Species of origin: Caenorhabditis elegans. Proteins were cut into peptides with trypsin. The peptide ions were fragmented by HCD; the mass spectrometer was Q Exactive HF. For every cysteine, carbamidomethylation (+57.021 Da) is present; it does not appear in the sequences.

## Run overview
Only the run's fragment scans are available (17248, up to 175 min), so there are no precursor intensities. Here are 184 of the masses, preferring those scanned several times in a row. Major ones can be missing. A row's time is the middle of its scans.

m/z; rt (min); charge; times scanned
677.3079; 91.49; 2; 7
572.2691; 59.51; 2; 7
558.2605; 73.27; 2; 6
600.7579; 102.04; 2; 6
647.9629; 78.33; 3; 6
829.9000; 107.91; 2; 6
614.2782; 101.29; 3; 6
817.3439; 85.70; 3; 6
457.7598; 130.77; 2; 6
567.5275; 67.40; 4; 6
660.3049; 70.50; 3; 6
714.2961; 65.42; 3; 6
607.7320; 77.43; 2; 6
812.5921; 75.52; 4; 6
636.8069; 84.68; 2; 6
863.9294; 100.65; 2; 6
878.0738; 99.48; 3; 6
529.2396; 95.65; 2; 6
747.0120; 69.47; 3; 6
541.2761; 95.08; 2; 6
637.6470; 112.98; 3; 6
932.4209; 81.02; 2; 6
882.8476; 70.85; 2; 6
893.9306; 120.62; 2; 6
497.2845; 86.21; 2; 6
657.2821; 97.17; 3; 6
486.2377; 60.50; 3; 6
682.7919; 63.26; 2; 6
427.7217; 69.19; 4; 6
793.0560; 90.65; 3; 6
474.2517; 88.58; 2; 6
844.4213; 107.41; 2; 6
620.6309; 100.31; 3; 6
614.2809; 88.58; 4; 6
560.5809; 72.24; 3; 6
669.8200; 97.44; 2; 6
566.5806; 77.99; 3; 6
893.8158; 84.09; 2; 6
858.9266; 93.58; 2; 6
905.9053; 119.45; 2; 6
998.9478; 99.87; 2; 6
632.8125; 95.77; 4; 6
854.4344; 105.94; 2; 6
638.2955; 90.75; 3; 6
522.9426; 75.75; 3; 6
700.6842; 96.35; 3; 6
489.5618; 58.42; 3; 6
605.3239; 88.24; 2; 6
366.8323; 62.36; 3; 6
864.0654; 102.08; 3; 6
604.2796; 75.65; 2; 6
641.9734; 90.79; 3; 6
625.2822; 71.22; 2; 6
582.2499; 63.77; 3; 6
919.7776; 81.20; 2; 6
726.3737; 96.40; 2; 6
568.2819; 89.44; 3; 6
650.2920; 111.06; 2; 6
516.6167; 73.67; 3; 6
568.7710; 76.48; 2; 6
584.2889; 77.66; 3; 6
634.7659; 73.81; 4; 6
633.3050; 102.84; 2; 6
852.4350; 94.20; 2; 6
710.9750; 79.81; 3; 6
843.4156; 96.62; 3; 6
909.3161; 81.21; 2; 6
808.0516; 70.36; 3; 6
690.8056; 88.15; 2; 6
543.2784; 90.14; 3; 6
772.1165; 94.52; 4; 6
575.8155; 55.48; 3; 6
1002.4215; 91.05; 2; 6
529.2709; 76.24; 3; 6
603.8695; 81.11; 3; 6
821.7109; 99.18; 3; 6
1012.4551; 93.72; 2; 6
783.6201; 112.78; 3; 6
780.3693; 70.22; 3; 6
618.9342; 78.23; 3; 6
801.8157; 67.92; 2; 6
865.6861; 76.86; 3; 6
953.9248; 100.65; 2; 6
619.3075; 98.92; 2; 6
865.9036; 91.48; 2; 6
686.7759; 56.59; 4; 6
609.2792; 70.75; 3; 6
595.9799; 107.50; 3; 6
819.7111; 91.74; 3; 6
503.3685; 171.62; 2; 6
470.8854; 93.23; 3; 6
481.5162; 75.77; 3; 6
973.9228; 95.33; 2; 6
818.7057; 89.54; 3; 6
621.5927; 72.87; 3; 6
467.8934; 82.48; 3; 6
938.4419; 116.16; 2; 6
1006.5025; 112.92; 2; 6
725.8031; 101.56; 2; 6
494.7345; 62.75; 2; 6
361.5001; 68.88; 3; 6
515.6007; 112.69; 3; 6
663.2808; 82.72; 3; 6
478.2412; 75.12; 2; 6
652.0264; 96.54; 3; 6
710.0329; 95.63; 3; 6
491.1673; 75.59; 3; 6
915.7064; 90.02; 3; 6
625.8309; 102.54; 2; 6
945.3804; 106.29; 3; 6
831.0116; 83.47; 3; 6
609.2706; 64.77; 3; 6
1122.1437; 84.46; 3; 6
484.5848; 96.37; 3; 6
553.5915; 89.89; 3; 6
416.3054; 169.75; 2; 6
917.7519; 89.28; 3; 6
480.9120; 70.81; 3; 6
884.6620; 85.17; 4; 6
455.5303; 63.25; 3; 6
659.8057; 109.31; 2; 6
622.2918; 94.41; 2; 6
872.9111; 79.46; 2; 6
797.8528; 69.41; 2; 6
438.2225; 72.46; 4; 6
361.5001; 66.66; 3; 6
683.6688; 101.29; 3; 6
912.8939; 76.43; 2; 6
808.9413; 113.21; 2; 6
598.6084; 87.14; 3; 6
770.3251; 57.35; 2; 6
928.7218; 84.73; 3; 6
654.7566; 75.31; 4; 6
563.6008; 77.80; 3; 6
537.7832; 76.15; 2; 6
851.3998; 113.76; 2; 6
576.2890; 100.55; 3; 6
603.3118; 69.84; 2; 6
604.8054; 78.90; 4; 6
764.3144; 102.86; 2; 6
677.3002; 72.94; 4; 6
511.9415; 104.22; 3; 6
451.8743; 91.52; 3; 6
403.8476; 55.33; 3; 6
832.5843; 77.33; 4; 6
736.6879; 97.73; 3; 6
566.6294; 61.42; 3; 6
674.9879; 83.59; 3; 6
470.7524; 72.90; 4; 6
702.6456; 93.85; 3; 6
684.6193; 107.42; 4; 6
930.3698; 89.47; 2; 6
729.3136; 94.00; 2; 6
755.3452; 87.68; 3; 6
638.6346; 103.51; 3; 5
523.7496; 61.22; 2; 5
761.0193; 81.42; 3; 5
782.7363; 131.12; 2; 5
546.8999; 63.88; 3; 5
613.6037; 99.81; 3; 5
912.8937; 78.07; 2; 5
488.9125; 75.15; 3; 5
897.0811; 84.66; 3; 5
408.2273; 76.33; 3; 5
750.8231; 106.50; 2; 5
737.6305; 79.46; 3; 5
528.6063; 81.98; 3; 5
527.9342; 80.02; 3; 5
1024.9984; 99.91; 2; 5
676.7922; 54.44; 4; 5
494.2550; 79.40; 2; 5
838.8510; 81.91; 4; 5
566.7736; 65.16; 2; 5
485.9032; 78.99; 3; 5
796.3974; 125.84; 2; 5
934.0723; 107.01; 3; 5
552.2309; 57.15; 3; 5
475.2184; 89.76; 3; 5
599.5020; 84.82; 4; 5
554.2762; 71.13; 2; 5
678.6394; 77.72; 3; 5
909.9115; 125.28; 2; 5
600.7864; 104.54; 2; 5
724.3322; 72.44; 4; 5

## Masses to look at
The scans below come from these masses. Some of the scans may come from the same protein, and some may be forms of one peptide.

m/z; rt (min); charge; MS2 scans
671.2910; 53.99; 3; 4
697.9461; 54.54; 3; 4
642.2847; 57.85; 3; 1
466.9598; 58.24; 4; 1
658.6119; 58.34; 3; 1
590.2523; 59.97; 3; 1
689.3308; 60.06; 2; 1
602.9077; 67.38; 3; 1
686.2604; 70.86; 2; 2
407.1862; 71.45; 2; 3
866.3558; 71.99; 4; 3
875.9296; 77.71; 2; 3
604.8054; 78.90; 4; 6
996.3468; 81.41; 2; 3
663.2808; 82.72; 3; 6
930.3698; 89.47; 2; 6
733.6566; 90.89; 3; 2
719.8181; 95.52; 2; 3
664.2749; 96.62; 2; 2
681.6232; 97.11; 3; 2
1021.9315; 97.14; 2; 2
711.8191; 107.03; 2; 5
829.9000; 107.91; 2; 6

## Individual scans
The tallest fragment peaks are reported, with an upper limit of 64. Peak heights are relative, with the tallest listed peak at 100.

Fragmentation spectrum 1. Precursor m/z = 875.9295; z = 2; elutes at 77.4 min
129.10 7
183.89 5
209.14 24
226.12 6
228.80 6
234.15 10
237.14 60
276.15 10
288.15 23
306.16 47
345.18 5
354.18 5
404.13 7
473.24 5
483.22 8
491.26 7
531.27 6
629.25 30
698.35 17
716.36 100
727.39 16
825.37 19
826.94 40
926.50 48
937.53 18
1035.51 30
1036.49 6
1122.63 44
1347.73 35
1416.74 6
Ranked matches: {"HVS[Phospho]PQPVPIPGAQESK": 0.90}
Protein: T-complex protein 11-like protein 1 (CELE_M05D6.2, G5ECL1)
Annotation:
129.10 7 y1-H2O
183.89 5 unknown
209.14 24 a2
226.12 6 internal PQ
228.80 6 unknown
234.15 10 y2
237.14 60 b2
276.15 10 unknown
288.15 23 unknown
306.16 47 b3-H3PO4
345.18 5 y3-H2O
354.18 5 internal PGAQ
404.13 7 b3
473.24 5 y4-H2O
483.22 8 unknown
491.26 7 y4
531.27 6 b5-H3PO4
629.25 30 b5
698.35 17 y7-H2O
716.36 100 y7
727.39 16 b7-H3PO4
825.37 19 b7
826.94 40 prec-H3PO4++
926.50 48 y9
937.53 18 b9-H3PO4
1035.51 30 b9
1036.49 6 unknown
1122.63 44 y11
1347.73 35 y13
1416.74 6 y14-H3PO4

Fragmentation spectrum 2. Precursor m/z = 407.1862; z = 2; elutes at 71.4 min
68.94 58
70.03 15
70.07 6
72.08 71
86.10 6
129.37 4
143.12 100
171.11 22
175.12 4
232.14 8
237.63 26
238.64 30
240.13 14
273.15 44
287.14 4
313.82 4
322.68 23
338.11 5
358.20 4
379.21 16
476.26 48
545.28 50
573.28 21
Ranked matches: {"AVS[Phospho]PFGR": 0.99}
Protein: Separin homolog sep-1 (sep-1, G5ED39)
Annotation:
68.94 58 unknown
70.03 15 unknown
70.07 6 imm. P
72.08 71 imm. V
86.10 6 unknown
129.37 4 unknown
143.12 100 a2
171.11 22 b2
175.12 4 y1
232.14 8 y2
237.63 26 unknown
238.64 30 y4++
240.13 14 b3-H3PO4
273.15 44 y5-H3PO4++
287.14 4 unknown
313.82 4 unknown
322.68 23 y6-H3PO4++
338.11 5 b3
358.20 4 prec-H3PO4++
379.21 16 y3
476.26 48 y4
545.28 50 y5-H3PO4
573.28 21 unknown

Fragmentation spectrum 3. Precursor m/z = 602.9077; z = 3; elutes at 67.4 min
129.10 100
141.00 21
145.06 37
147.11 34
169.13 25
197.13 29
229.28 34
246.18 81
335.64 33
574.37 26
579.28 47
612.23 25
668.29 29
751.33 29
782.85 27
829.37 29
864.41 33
Ranked matches: {"SGGSKIS[Phospho]DDEGDSMDVK": 0.45, "SGGS[Phospho]KISDDEGDSMDVK": 0.40}
Protein: Cnd1 domain-containing protein (evl-14, G5EC05)
Annotation (best match):
129.10 100 y1-H2O
141.00 21 unknown
145.06 37 b2
147.11 34 y1
169.13 25 unknown
197.13 29 unknown
229.28 34 unknown
246.18 81 y2
335.64 33 unknown
574.37 26 unknown
579.28 47 y5
612.23 25 unknown
668.29 29 unknown
751.33 29 y7
782.85 27 y15-H3PO4++
829.37 29 b9-H3PO4
864.41 33 unknown

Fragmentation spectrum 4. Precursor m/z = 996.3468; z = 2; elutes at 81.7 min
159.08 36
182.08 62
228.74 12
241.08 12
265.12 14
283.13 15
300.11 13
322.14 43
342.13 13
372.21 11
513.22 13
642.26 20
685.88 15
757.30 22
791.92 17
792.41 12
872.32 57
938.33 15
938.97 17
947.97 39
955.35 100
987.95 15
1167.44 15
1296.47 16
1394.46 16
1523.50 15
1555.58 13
Ranked matches: no confident match

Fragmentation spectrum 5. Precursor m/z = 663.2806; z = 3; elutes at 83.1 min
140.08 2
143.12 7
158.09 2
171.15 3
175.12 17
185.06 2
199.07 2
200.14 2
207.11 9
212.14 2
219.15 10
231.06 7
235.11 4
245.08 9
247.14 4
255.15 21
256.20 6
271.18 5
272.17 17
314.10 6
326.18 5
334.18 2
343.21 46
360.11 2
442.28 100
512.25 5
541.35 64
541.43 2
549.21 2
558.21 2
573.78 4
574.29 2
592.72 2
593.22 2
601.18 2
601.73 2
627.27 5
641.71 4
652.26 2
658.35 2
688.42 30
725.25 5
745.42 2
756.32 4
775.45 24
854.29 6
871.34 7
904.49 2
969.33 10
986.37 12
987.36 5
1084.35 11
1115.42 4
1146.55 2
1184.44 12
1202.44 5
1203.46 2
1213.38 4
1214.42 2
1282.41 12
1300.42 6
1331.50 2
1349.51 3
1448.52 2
Ranked matches: {"KAAGS[Phospho]DDEDDESFVVAPR": 0.99}
Protein: DNA topoisomerase 2 top-2 (top-2, Q23670)
Annotation:
140.08 2 unknown
143.12 7 unknown
158.09 2 y1-NH3
171.15 3 unknown
175.12 17 y1
185.06 2 unknown
199.07 2 unknown
200.14 2 b2
207.11 9 internal SF-CO
212.14 2 unknown
219.15 10 internal FV-CO
231.06 7 internal DD
235.11 4 internal SF
245.08 9 internal DE
247.14 4 internal FV
255.15 21 y2-NH3
256.20 6 unknown
271.18 5 b3
272.17 17 y2
314.10 6 unknown
326.18 5 y3-NH3
334.18 2 internal SFV
343.21 46 y3
360.11 2 internal DDE
442.28 100 y4
512.25 5 b6-H3PO4
541.35 64 y5
541.43 2 unknown
549.21 2 unknown
558.21 2 b11-H3PO4++
573.78 4 unknown
574.29 2 unknown
592.72 2 unknown
593.22 2 unknown
601.18 2 unknown
601.73 2 b12-H3PO4++
627.27 5 b7-H3PO4
641.71 4 b12-H2O++
652.26 2 unknown
658.35 2 unknown
688.42 30 y6
725.25 5 b7
745.42 2 unknown
756.32 4 b8-H3PO4
775.45 24 y7
854.29 6 b8
871.34 7 b9-H3PO4
904.49 2 y8
969.33 10 b9
986.37 12 b10-H3PO4
987.36 5 unknown
1084.35 11 b10
1115.42 4 b11-H3PO4
1146.55 2 unknown
1184.44 12 unknown
1202.44 5 b12-H3PO4
1203.46 2 unknown
1213.38 4 unknown
1214.42 2 unknown
1282.41 12 b12-H2O
1300.42 6 b12
1331.50 2 unknown
1349.51 3 b13-H3PO4
1448.52 2 unknown

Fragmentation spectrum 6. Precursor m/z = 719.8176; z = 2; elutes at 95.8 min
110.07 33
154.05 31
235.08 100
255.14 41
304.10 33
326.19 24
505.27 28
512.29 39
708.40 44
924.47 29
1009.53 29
Ranked matches: {"SM[Oxidation]S[Phospho]LDTPVSVAHV": 0.95}
Protein: Calcium-transporting ATPase (mca-3, Q95XP5)
Annotation:
110.07 33 imm. H
154.05 31 unknown
235.08 100 b2
255.14 41 y2
304.10 33 b3-H3PO4
326.19 24 y3
505.27 28 unknown
512.29 39 y5
708.40 44 y7
924.47 29 y9
1009.53 29 unknown

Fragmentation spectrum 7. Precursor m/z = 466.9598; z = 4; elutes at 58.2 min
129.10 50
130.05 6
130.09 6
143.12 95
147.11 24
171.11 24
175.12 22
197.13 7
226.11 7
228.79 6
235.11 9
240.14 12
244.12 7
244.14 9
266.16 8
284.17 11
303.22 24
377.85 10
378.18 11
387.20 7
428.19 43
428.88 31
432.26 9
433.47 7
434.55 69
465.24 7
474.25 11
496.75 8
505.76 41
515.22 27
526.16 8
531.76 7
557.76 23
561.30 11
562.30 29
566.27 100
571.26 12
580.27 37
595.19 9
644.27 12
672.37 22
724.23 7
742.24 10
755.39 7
Ranked matches: {"SRS[Phospho]DSEINSHTSSIHK": 0.90, "S[Phospho]RSDSEINSHTSSIHK": 0.05}
Protein: Death domain-containing protein (ikb-1, G5EFS1)
Annotation (best match):
129.10 50 y1-H2O
130.05 6 unknown
130.09 6 y1-NH3
143.12 95 unknown
147.11 24 y1
171.11 24 unknown
175.12 22 unknown
197.13 7 unknown
226.11 7 unknown
228.79 6 unknown
235.11 9 unknown
240.14 12 unknown
244.12 7 unknown
244.14 9 b2
266.16 8 y2-H2O
284.17 11 y2
303.22 24 unknown
377.85 10 unknown
378.18 11 unknown
387.20 7 unknown
428.19 43 b4-H3PO4
428.88 31 unknown
432.26 9 unknown
433.47 7 unknown
434.55 69 unknown
465.24 7 unknown
474.25 11 unknown
496.75 8 y9-H2O++
505.76 41 y9++
515.22 27 b5-H3PO4
526.16 8 b4
531.76 7 unknown
557.76 23 unknown
561.30 11 unknown
562.30 29 y10++
566.27 100 unknown
571.26 12 unknown
580.27 37 unknown
595.19 9 b5-H2O
644.27 12 b6-H3PO4
672.37 22 y6
724.23 7 b6-H2O
742.24 10 b6
755.39 7 unknown

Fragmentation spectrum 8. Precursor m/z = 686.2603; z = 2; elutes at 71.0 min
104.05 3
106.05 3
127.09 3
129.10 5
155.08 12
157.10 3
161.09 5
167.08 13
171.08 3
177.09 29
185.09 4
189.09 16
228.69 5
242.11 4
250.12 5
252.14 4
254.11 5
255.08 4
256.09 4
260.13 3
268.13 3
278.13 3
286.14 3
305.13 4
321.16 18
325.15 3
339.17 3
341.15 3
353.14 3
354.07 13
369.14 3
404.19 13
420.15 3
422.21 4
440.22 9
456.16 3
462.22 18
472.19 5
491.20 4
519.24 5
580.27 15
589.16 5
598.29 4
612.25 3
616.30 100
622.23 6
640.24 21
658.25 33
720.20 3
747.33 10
Ranked matches: {"ADS[Phospho]PSSMPGPSTSA": 0.95}
Protein: T-complex protein 11-like protein 1 (CELE_M05D6.2, G5ECL1)
Annotation:
104.05 3 imm. M
106.05 3 unknown
127.09 3 internal PG-CO
129.10 5 unknown
155.08 12 internal PG
157.10 3 internal PS-CO
161.09 5 internal ST-CO
167.08 13 internal PS-H2O
171.08 3 internal ST-H2O
177.09 29 y2
185.09 4 internal PS
189.09 16 internal ST
228.69 5 unknown
242.11 4 internal GPS
250.12 5 unknown
252.14 4 internal PGP
254.11 5 unknown
255.08 4 unknown
256.09 4 b3-H3PO4
260.13 3 y3-H2O
268.13 3 internal PST-H2O
278.13 3 y3
286.14 3 internal PST
305.13 4 unknown
321.16 18 unknown
325.15 3 unknown
339.17 3 internal PGPS
341.15 3 unknown
353.14 3 b4-H3PO4
354.07 13 b3
369.14 3 unknown
404.19 13 unknown
420.15 3 unknown
422.21 4 unknown
440.22 9 internal PGPST
456.16 3 unknown
462.22 18 y5
472.19 5 unknown
491.20 4 unknown
519.24 5 y6
580.27 15 unknown
589.16 5 unknown
598.29 4 y7-H2O
612.25 3 unknown
616.30 100 y7
622.23 6 unknown
640.24 21 unknown
658.25 33 b7-H3PO4
720.20 3 unknown
747.33 10 y8

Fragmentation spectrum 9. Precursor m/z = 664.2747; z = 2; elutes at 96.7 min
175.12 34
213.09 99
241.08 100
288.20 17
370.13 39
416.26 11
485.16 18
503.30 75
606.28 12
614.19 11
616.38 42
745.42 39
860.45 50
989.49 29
Ranked matches: {"[Acetyl]-S[Phospho]EEDELSQLR": 0.99}
Protein: Guanylate kinase-like domain-containing protein (magu-3, P91182)
Annotation:
175.12 34 y1
213.09 99 unknown
241.08 100 b2-H3PO4
288.20 17 y2
370.13 39 b3-H3PO4
416.26 11 y3
485.16 18 b4-H3PO4
503.30 75 y4
606.28 12 unknown
614.19 11 b5-H3PO4
616.38 42 y5
745.42 39 y6
860.45 50 y7
989.49 29 y8

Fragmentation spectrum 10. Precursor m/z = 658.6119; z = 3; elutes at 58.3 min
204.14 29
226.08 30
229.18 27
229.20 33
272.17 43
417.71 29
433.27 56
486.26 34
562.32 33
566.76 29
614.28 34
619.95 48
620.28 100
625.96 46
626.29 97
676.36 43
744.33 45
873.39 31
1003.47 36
Ranked matches: {"KEDIEEEES[Phospho]ENETKGK": 0.90}
Protein: FHIP family protein C05D11.8 (C05D11.8, Q11187)
Annotation:
204.14 29 y2
226.08 30 unknown
229.18 27 unknown
229.20 33 unknown
272.17 43 unknown
417.71 29 unknown
433.27 56 y4
486.26 34 b4
562.32 33 y5
566.76 29 y10-H3PO4++
614.28 34 unknown
619.95 48 unknown
620.28 100 unknown
625.96 46 prec-H3PO4+++
626.29 97 prec-H3PO4+++ iso1
676.36 43 y6
744.33 45 b6
873.39 31 b7
1003.47 36 y9-H3PO4

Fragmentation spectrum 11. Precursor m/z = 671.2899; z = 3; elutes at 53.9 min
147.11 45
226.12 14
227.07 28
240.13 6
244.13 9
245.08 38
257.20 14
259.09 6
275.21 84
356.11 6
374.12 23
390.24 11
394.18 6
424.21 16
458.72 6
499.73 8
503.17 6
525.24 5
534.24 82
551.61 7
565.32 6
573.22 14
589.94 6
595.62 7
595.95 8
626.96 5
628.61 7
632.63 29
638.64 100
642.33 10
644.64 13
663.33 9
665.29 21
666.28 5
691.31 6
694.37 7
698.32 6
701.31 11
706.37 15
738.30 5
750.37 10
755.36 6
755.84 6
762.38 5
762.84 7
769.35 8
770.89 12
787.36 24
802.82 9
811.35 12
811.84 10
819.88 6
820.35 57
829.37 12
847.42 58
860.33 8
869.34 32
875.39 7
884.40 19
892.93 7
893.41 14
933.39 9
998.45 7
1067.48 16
Ranked matches: {"[Acetyl]-SDEEKRPNS[Phospho]PSGSEDKK": 0.99}
Protein: T-complex protein 11-like protein 1 (CELE_M05D6.2, G5ECL1)
Annotation:
147.11 45 y1
226.12 14 unknown
227.07 28 b2-H2O
240.13 6 unknown
244.13 9 internal DK
245.08 38 b2
257.20 14 y2-H2O
259.09 6 internal EE
275.21 84 y2
356.11 6 b3-H2O
374.12 23 b3
390.24 11 y3
394.18 6 b6++
424.21 16 y8++
458.72 6 y9-H3PO4++
499.73 8 b8++
503.17 6 b4
525.24 5 unknown
534.24 82 b9-H3PO4++
551.61 7 unknown
565.32 6 unknown
573.22 14 internal PSGSED
589.94 6 unknown
595.62 7 unknown
595.95 8 unknown
626.96 5 unknown
628.61 7 unknown
632.63 29 unknown
638.64 100 prec-H3PO4+++
642.33 10 y12-H3PO4++
644.64 13 unknown
663.33 9 y6
665.29 21 prec-H2O+++
666.28 5 b11-H2O++
691.31 6 y12++
694.37 7 unknown
698.32 6 unknown
701.31 11 unknown
706.37 15 y13-H3PO4++
738.30 5 unknown
750.37 10 y7
755.36 6 y13++
755.84 6 unknown
762.38 5 unknown
762.84 7 b14-H3PO4++
769.35 8 b6-H2O
770.89 12 y14-H3PO4++
787.36 24 b6
802.82 9 b14-H2O++
811.35 12 unknown
811.84 10 unknown
819.88 6 y14++
820.35 57 b15-H3PO4++
829.37 12 unknown
847.42 58 y8
860.33 8 b15-H2O++
869.34 32 b15++
875.39 7 y15-H2O++
884.40 19 unknown
892.93 7 y16-H3PO4++
893.41 14 unknown
933.39 9 b16++
998.45 7 b8
1067.48 16 b9-H3PO4

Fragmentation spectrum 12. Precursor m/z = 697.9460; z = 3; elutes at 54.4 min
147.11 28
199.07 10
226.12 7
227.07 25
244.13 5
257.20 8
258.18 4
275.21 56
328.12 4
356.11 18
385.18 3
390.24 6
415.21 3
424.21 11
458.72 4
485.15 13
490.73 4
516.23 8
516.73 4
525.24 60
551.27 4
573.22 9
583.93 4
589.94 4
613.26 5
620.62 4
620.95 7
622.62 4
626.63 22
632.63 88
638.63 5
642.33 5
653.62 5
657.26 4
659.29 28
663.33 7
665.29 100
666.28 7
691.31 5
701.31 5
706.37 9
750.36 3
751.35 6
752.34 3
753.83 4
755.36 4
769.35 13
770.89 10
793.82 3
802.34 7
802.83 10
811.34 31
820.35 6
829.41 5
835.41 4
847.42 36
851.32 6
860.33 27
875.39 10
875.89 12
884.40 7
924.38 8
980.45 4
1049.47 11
Against scan 11, this peptide measures about 79.97 Da heavier. Shared peaks include that scan's y2, y3, y6, y7, y8, y8++, y12++ and y13++.
Ranked matches: {"[Acetyl]-S[Phospho]DEEKRPNS[Phospho]PSGSEDKK": 0.99}
Protein: T-complex protein 11-like protein 1 (CELE_M05D6.2, G5ECL1)
Annotation:
147.11 28 y1
199.07 10 unknown
226.12 7 unknown
227.07 25 b2-H3PO4
244.13 5 internal DK
257.20 8 y2-H2O
258.18 4 y2-NH3
275.21 56 y2
328.12 4 unknown
356.11 18 unknown
385.18 3 b6-H3PO4++
390.24 6 y3
415.21 3 y8-H2O++
424.21 11 y8++
458.72 4 y9-H3PO4++
485.15 13 b4-H3PO4
490.73 4 b8-H3PO4++
516.23 8 unknown
516.73 4 unknown
525.24 60 unknown
551.27 4 unknown
573.22 9 internal PSGSED
583.93 4 unknown
589.94 4 y15+++
613.26 5 y11++
620.62 4 unknown
620.95 7 unknown
622.62 4 unknown
626.63 22 unknown
632.63 88 unknown
638.63 5 unknown
642.33 5 y12-H3PO4++
653.62 5 unknown
657.26 4 unknown
659.29 28 unknown
663.33 7 y6
665.29 100 prec-H3PO4+++
666.28 7 unknown
691.31 5 y12++
701.31 5 unknown
706.37 9 y13-H3PO4++
750.36 3 y7
751.35 6 unknown
752.34 3 unknown
753.83 4 unknown
755.36 4 y13++
769.35 13 b6-H3PO4
770.89 10 y14-H3PO4++
793.82 3 unknown
802.34 7 unknown
802.83 10 unknown
811.34 31 unknown
820.35 6 unknown
829.41 5 y8-H2O
835.41 4 y15-H3PO4++
847.42 36 y8
851.32 6 unknown
860.33 27 b15-H3PO4++
875.39 10 y15-H2O++
875.89 12 y15-NH3++
884.40 7 y15++
924.38 8 b16-H3PO4++
980.45 4 b8-H3PO4
1049.47 11 unknown

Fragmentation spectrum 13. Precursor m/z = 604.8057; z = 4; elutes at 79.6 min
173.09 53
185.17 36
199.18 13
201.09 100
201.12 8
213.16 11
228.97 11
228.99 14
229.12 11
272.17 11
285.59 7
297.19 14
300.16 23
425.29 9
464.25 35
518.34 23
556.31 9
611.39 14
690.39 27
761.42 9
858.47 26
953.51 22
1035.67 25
Ranked matches: {"AEVIDLS[Phospho]DDDEVPAKKPAPAKK": 0.60, "anything else": 0.40}
Protein: DNA topoisomerase 2 top-2 (top-2, Q23670), if the peptide is right
Annotation:
173.09 53 a2
185.17 36 internal VI-CO
199.18 13 unknown
201.09 100 b2
201.12 8 internal EV-CO
213.16 11 internal VI
228.97 11 unknown
228.99 14 unknown
229.12 11 internal EV
272.17 11 unknown
285.59 7 unknown
297.19 14 internal PAK
300.16 23 b3
425.29 9 y4-H2O
464.25 35 unknown
518.34 23 y10++
556.31 9 unknown
611.39 14 y6
690.39 27 unknown
761.42 9 unknown
858.47 26 unknown
953.51 22 y18-H3PO4++
1035.67 25 y10

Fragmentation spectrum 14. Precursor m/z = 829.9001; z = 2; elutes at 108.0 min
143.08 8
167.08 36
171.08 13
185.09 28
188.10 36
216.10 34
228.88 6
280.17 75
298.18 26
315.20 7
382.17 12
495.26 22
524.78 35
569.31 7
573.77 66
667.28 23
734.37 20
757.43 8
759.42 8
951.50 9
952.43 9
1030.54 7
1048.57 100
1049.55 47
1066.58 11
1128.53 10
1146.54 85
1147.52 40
Ranked matches: {"NTPSLPPWVAGGS[Phospho]PAK": 0.90}
Protein: T-complex protein 11-like protein 1 (CELE_M05D6.2, G5ECL1)
Annotation:
143.08 8 unknown
167.08 36 internal PS-H2O
171.08 13 unknown
185.09 28 internal PS
188.10 36 a2
216.10 34 b2
228.88 6 unknown
280.17 75 unknown
298.18 26 y3-NH3
315.20 7 y3
382.17 12 b4-H2O
495.26 22 b5-H2O
524.78 35 y11-H3PO4++
569.31 7 y7-H3PO4
573.77 66 y11++
667.28 23 y7
734.37 20 unknown
757.43 8 unknown
759.42 8 unknown
951.50 9 y10-H3PO4
952.43 9 y9
1030.54 7 unknown
1048.57 100 y11-H3PO4
1049.55 47 unknown
1066.58 11 unknown
1128.53 10 y11-H2O
1146.54 85 y11
1147.52 40 unknown

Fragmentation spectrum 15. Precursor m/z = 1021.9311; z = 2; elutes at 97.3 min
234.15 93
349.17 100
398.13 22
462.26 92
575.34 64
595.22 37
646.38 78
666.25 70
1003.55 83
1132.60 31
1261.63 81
Ranked matches: {"EGGDGAS[Phospho]GAEEGTAQALLDSK": 0.90}
Protein: Calcium-transporting ATPase (mca-3, Q95XP5)
Annotation:
234.15 93 y2
349.17 100 y3
398.13 22 b5-H2O
462.26 92 y4
575.34 64 y5
595.22 37 unknown
646.38 78 y6
666.25 70 unknown
1003.55 83 y10
1132.60 31 y11
1261.63 81 y12

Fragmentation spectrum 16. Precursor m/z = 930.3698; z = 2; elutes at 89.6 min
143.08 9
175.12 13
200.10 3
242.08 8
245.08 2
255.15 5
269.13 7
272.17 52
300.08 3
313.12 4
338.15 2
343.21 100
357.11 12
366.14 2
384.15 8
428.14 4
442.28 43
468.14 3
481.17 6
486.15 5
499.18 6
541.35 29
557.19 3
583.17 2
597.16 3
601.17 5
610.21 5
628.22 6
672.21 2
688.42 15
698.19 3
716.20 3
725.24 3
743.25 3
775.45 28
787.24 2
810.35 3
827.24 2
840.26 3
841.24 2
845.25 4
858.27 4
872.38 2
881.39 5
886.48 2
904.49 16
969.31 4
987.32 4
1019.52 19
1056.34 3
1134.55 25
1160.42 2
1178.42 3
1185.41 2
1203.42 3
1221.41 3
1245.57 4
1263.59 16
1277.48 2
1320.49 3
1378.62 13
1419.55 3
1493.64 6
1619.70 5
Against scan 5, this peptide measures about 128.09 Da lighter. Recurring here: scan 5's y1, y2, y3, y4, y5, y6, y7 and y8. Moved by the same mass: scan 5's b3 to 143.08 (b2 here), b7 to 597.16 (b6 here).
Ranked matches: {"AAGS[Phospho]DDEDDESFVVAPR": 0.99}
Protein: DNA topoisomerase 2 top-2 (top-2, Q23670)
Annotation:
143.08 9 b2
175.12 13 y1
200.10 3 b3
242.08 8 unknown
245.08 2 internal DE
255.15 5 y2-NH3
269.13 7 b4-H3PO4
272.17 52 y2
300.08 3 unknown
313.12 4 unknown
338.15 2 unknown
343.21 100 y3
357.11 12 unknown
366.14 2 unknown
384.15 8 b5-H3PO4
428.14 4 unknown
442.28 43 y4
468.14 3 unknown
481.17 6 unknown
486.15 5 unknown
499.18 6 b6-H3PO4
541.35 29 y5
557.19 3 unknown
583.17 2 unknown
597.16 3 b6
601.17 5 unknown
610.21 5 unknown
628.22 6 b7-H3PO4
672.21 2 unknown
688.42 15 y6
698.19 3 unknown
716.20 3 unknown
725.24 3 unknown
743.25 3 b8-H3PO4
775.45 28 y7
787.24 2 unknown
810.35 3 y15-H3PO4++
827.24 2 unknown
840.26 3 unknown
841.24 2 unknown
845.25 4 unknown
858.27 4 b9-H3PO4
872.38 2 unknown
881.39 5 prec-H3PO4++
886.48 2 y8-H2O
904.49 16 y8
969.31 4 unknown
987.32 4 b10-H3PO4
1019.52 19 y9
1056.34 3 unknown
1134.55 25 y10
1160.42 2 unknown
1178.42 3 unknown
1185.41 2 unknown
1203.42 3 unknown
1221.41 3 b12-H3PO4
1245.57 4 y11-H2O
1263.59 16 y11
1277.48 2 unknown
1320.49 3 b13-H3PO4
1378.62 13 y12
1419.55 3 b14-H3PO4
1493.64 6 y13
1619.70 5 y15-H3PO4

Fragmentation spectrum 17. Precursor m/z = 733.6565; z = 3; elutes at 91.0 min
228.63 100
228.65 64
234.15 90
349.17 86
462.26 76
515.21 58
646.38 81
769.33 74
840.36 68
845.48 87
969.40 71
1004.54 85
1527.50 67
Relative to scan 15, this peptide measures about 156.10 Da heavier. Recurring here: that scan's y2, y3, y4 and y6.
Ranked matches: {"REGGDGAS[Phospho]GAEEGTAQALLDSK": 0.90}
Protein: Calcium-transporting ATPase (mca-3, Q95XP5)
Annotation:
228.63 100 unknown
228.65 64 unknown
234.15 90 y2
349.17 86 y3
462.26 76 y4
515.21 58 b5
646.38 81 y6
769.33 74 b9-H3PO4
840.36 68 b10-H3PO4
845.48 87 y8
969.40 71 b11-H3PO4
1004.54 85 unknown
1527.50 67 unknown

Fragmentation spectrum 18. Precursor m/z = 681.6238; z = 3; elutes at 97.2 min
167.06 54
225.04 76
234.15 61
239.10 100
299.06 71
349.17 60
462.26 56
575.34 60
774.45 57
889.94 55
The same neutral mass as scan 15, in a different charge state and at about the same time. Recurring here: that scan's y2, y3, y4 and y5.
Ranked matches: {"EGGDGAS[Phospho]GAEEGTAQALLDSK": 0.60, "EGGDGASGAEEGT[Phospho]AQALLDSK": 0.30}
Protein: Calcium-transporting ATPase (mca-3, Q95XP5)
Annotation (best match):
167.06 54 unknown
225.04 76 unknown
234.15 61 y2
239.10 100 unknown
299.06 71 unknown
349.17 60 y3
462.26 56 y4
575.34 60 y5
774.45 57 y7
889.94 55 unknown

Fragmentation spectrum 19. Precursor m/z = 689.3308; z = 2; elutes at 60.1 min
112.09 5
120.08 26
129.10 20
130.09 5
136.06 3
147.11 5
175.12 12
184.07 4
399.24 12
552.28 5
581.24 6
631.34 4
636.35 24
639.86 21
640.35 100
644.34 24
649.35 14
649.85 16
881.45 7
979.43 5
Ranked matches: {"LERPAS[Phospho]PAATER": 0.90}
Protein: Protein asunder (ints-13, O44500)
Annotation:
112.09 5 imm. R-NH3
120.08 26 unknown
129.10 20 unknown
130.09 5 unknown
136.06 3 unknown
147.11 5 unknown
175.12 12 y1
184.07 4 unknown
399.24 12 b3
552.28 5 unknown
581.24 6 unknown
631.34 4 unknown
636.35 24 b6-H3PO4
639.86 21 unknown
640.35 100 prec-H3PO4++
644.34 24 y6
649.35 14 unknown
649.85 16 unknown
881.45 7 y9-H3PO4
979.43 5 y9

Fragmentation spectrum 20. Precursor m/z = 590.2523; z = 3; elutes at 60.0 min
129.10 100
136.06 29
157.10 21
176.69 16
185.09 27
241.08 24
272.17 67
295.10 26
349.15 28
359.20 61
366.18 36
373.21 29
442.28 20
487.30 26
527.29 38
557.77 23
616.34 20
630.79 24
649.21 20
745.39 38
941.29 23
Ranked matches: {"QNS[Phospho]VEQEEEEKSPR": 0.90}
Protein: Anoctamin (anoh-2, H2L2L3)
Annotation:
129.10 100 unknown
136.06 29 unknown
157.10 21 unknown
176.69 16 unknown
185.09 27 unknown
241.08 24 unknown
272.17 67 y2
295.10 26 unknown
349.15 28 unknown
359.20 61 y3
366.18 36 unknown
373.21 29 unknown
442.28 20 unknown
487.30 26 y4
527.29 38 unknown
557.77 23 y9-NH3++
616.34 20 y5
630.79 24 y10++
649.21 20 unknown
745.39 38 y6
941.29 23 unknown

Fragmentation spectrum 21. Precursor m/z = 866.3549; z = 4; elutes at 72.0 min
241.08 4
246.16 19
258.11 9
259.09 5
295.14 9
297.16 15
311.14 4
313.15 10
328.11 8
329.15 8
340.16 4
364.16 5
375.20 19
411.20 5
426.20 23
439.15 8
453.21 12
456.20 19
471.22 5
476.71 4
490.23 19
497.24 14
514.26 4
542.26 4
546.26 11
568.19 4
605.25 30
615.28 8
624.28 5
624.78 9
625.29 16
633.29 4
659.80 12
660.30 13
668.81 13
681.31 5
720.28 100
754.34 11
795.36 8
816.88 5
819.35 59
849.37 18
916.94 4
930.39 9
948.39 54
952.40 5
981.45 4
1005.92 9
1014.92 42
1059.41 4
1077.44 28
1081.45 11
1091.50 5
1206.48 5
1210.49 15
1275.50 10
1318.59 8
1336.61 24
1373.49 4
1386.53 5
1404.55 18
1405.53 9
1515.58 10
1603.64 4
Ranked matches: {"FGHNPQNAPQSSAPAGAEAQES[Phospho]EEEVDDDEAR": 0.99}
Protein: Serine/threonine-protein phosphatase 4 regulatory subunit ppfr-4 (ppfr-4, Q9N4E9)
Annotation:
241.08 4 internal EE-H2O
246.16 19 y2
258.11 9 internal QE
259.09 5 internal EE
295.14 9 internal PQS-H2O
297.16 15 internal APQ
311.14 4 internal EAQ-H2O
313.15 10 internal PQS
328.11 8 unknown
329.15 8 internal EAQ
340.16 4 internal NPQ
364.16 5 unknown
375.20 19 y3
411.20 5 internal PQNA
426.20 23 internal PAGAE
439.15 8 unknown
453.21 12 unknown
456.20 19 b4
471.22 5 internal PQSSA
476.71 4 unknown
490.23 19 y4
497.24 14 internal PAGAEA
514.26 4 unknown
542.26 4 unknown
546.26 11 b10++
568.19 4 unknown
605.25 30 y5
615.28 8 unknown
624.28 5 b12-H2O++
624.78 9 unknown
625.29 16 unknown
633.29 4 b12++
659.80 12 b13-H2O++
660.30 13 b13-H2O++ iso1
668.81 13 b13++
681.31 5 b6
720.28 100 y6
754.34 11 unknown
795.36 8 b7
816.88 5 b17++
819.35 59 y7
849.37 18 b8-NH3
916.94 4 unknown
930.39 9 y8-H2O
948.39 54 y8
952.40 5 unknown
981.45 4 unknown
1005.92 9 unknown
1014.92 42 y19-H3PO4++
1059.41 4 unknown
1077.44 28 y9
1081.45 11 unknown
1091.50 5 b10
1206.48 5 y10
1210.49 15 unknown
1275.50 10 y11-H3PO4
1318.59 8 b13-H2O
1336.61 24 b13
1373.49 4 y11
1386.53 5 unknown
1404.55 18 y12-H3PO4
1405.53 9 unknown
1515.58 10 unknown
1603.64 4 y14-H3PO4

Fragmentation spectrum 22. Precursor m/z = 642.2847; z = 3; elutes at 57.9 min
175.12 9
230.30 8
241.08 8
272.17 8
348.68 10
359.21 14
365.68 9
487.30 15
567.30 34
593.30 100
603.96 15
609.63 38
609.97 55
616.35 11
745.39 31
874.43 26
Compared with scan 20, this peptide measures about 156.10 Da heavier. Shared peaks include scan 20's y2, y3, y4, y5 and y6.
Ranked matches: {"RQNS[Phospho]VEQEEEEKSPR": 0.99}
Protein: Anoctamin (anoh-2, H2L2L3)
Annotation:
175.12 9 y1
230.30 8 unknown
241.08 8 unknown
272.17 8 y2
348.68 10 b6-H3PO4++
359.21 14 y3
365.68 9 unknown
487.30 15 y4
567.30 34 b5-H3PO4
593.30 100 unknown
603.96 15 unknown
609.63 38 prec-H3PO4+++
609.97 55 prec-H3PO4+++ iso1
616.35 11 y5
745.39 31 y6
874.43 26 y7

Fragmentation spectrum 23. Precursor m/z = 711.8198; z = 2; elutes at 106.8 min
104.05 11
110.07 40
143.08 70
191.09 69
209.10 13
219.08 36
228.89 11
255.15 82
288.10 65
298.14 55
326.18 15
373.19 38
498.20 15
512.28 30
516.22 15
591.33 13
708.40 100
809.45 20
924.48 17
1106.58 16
Relative to scan 6, the neutral mass is about 16.00 Da lighter. Recurring here: that scan's y2, y3, y5, y7 and y9. Moved by the same mass: scan 6's b2 to 219.08.
Ranked matches: {"SMS[Phospho]LDTPVSVAHV": 0.98}
Protein: Calcium-transporting ATPase (mca-3, Q95XP5)
Annotation:
104.05 11 imm. M
110.07 40 imm. H
143.08 70 unknown
191.09 69 a2
209.10 13 internal AH
219.08 36 b2
228.89 11 unknown
255.15 82 y2
288.10 65 b3-H3PO4
298.14 55 unknown
326.18 15 y3
373.19 38 unknown
498.20 15 unknown
512.28 30 y5
516.22 15 b5-H3PO4
591.33 13 internal PVSVAH
708.40 100 y7
809.45 20 y8
924.48 17 y9
1106.58 16 y11-H3PO4

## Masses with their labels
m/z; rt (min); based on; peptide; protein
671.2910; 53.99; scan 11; [Acetyl]-SDEEKRPNS[Phospho]PSGSEDKK; T-complex protein 11-like protein 1 (G5ECL1)
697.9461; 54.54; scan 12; [Acetyl]-S[Phospho]DEEKRPNS[Phospho]PSGSEDKK; T-complex protein 11-like protein 1 (G5ECL1)
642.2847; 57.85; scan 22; RQNS[Phospho]VEQEEEEKSPR; anoh-2
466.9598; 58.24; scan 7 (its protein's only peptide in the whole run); SRS[Phospho]DSEINSHTSSIHK (site uncertain); ikb-1 (rests on one peptide)
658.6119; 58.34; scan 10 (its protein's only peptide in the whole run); KEDIEEEES[Phospho]ENETKGK; C05D11.8 (rests on one peptide)
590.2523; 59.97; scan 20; QNS[Phospho]VEQEEEEKSPR; anoh-2
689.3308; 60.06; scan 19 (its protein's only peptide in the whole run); LERPAS[Phospho]PAATER; ints-13 (rests on one peptide)
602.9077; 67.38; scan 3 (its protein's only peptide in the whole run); SGGSKIS[Phospho]DDEGDSMDVK (site uncertain); evl-14 (rests on one peptide)
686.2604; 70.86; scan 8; ADS[Phospho]PSSMPGPSTSA; T-complex protein 11-like protein 1 (G5ECL1)
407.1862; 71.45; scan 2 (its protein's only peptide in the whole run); AVS[Phospho]PFGR; sep-1 (rests on one peptide)
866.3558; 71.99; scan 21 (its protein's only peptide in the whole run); FGHNPQNAPQSSAPAGAEAQES[Phospho]EEEVDDDEAR; ppfr-4 (rests on one peptide)
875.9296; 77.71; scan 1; HVS[Phospho]PQPVPIPGAQESK; T-complex protein 11-like protein 1 (G5ECL1)
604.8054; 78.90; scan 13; AEVIDLS[Phospho]DDDEVPAKKPAPAKK (uncertain); top-2, if the peptide is right
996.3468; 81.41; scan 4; unassigned; -
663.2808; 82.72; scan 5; KAAGS[Phospho]DDEDDESFVVAPR; top-2
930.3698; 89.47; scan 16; AAGS[Phospho]DDEDDESFVVAPR; top-2
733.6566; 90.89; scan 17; REGGDGAS[Phospho]GAEEGTAQALLDSK; mca-3
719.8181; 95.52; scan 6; SM[Oxidation]S[Phospho]LDTPVSVAHV; mca-3
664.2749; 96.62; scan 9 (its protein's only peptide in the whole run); [Acetyl]-S[Phospho]EEDELSQLR; magu-3 (rests on one peptide)
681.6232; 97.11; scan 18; EGGDGAS[Phospho]GAEEGTAQALLDSK (site uncertain); mca-3
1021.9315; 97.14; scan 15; EGGDGAS[Phospho]GAEEGTAQALLDSK; mca-3
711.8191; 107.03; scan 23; SMS[Phospho]LDTPVSVAHV; mca-3
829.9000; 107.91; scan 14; NTPSLPPWVAGGS[Phospho]PAK; T-complex protein 11-like protein 1 (G5ECL1)

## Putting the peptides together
- Scans 1, 8, 11, 12 and 14: 4 peptides of T-complex protein 11-like protein 1 (CELE_M05D6.2, G5ECL1). These scans cover residues 2-18, 23-54 and 508-521 of its 521 residues.
- Scans 5 and 16: 2 peptides of DNA topoisomerase 2 top-2 (top-2, Q23670). These scans cover residues 1466-1483 of its 1520 residues. Scan 13 may belong here too.
- Scans 6, 15, 17, 18 and 23: 3 peptides of Calcium-transporting ATPase (mca-3, Q95XP5). These scans cover residues 277-298 and 1222-1234 of its 1234 residues.
- Scans 20 and 22: 2 peptides of Anoctamin (anoh-2, H2L2L3). These scans cover residues 578-592 of its 893 residues.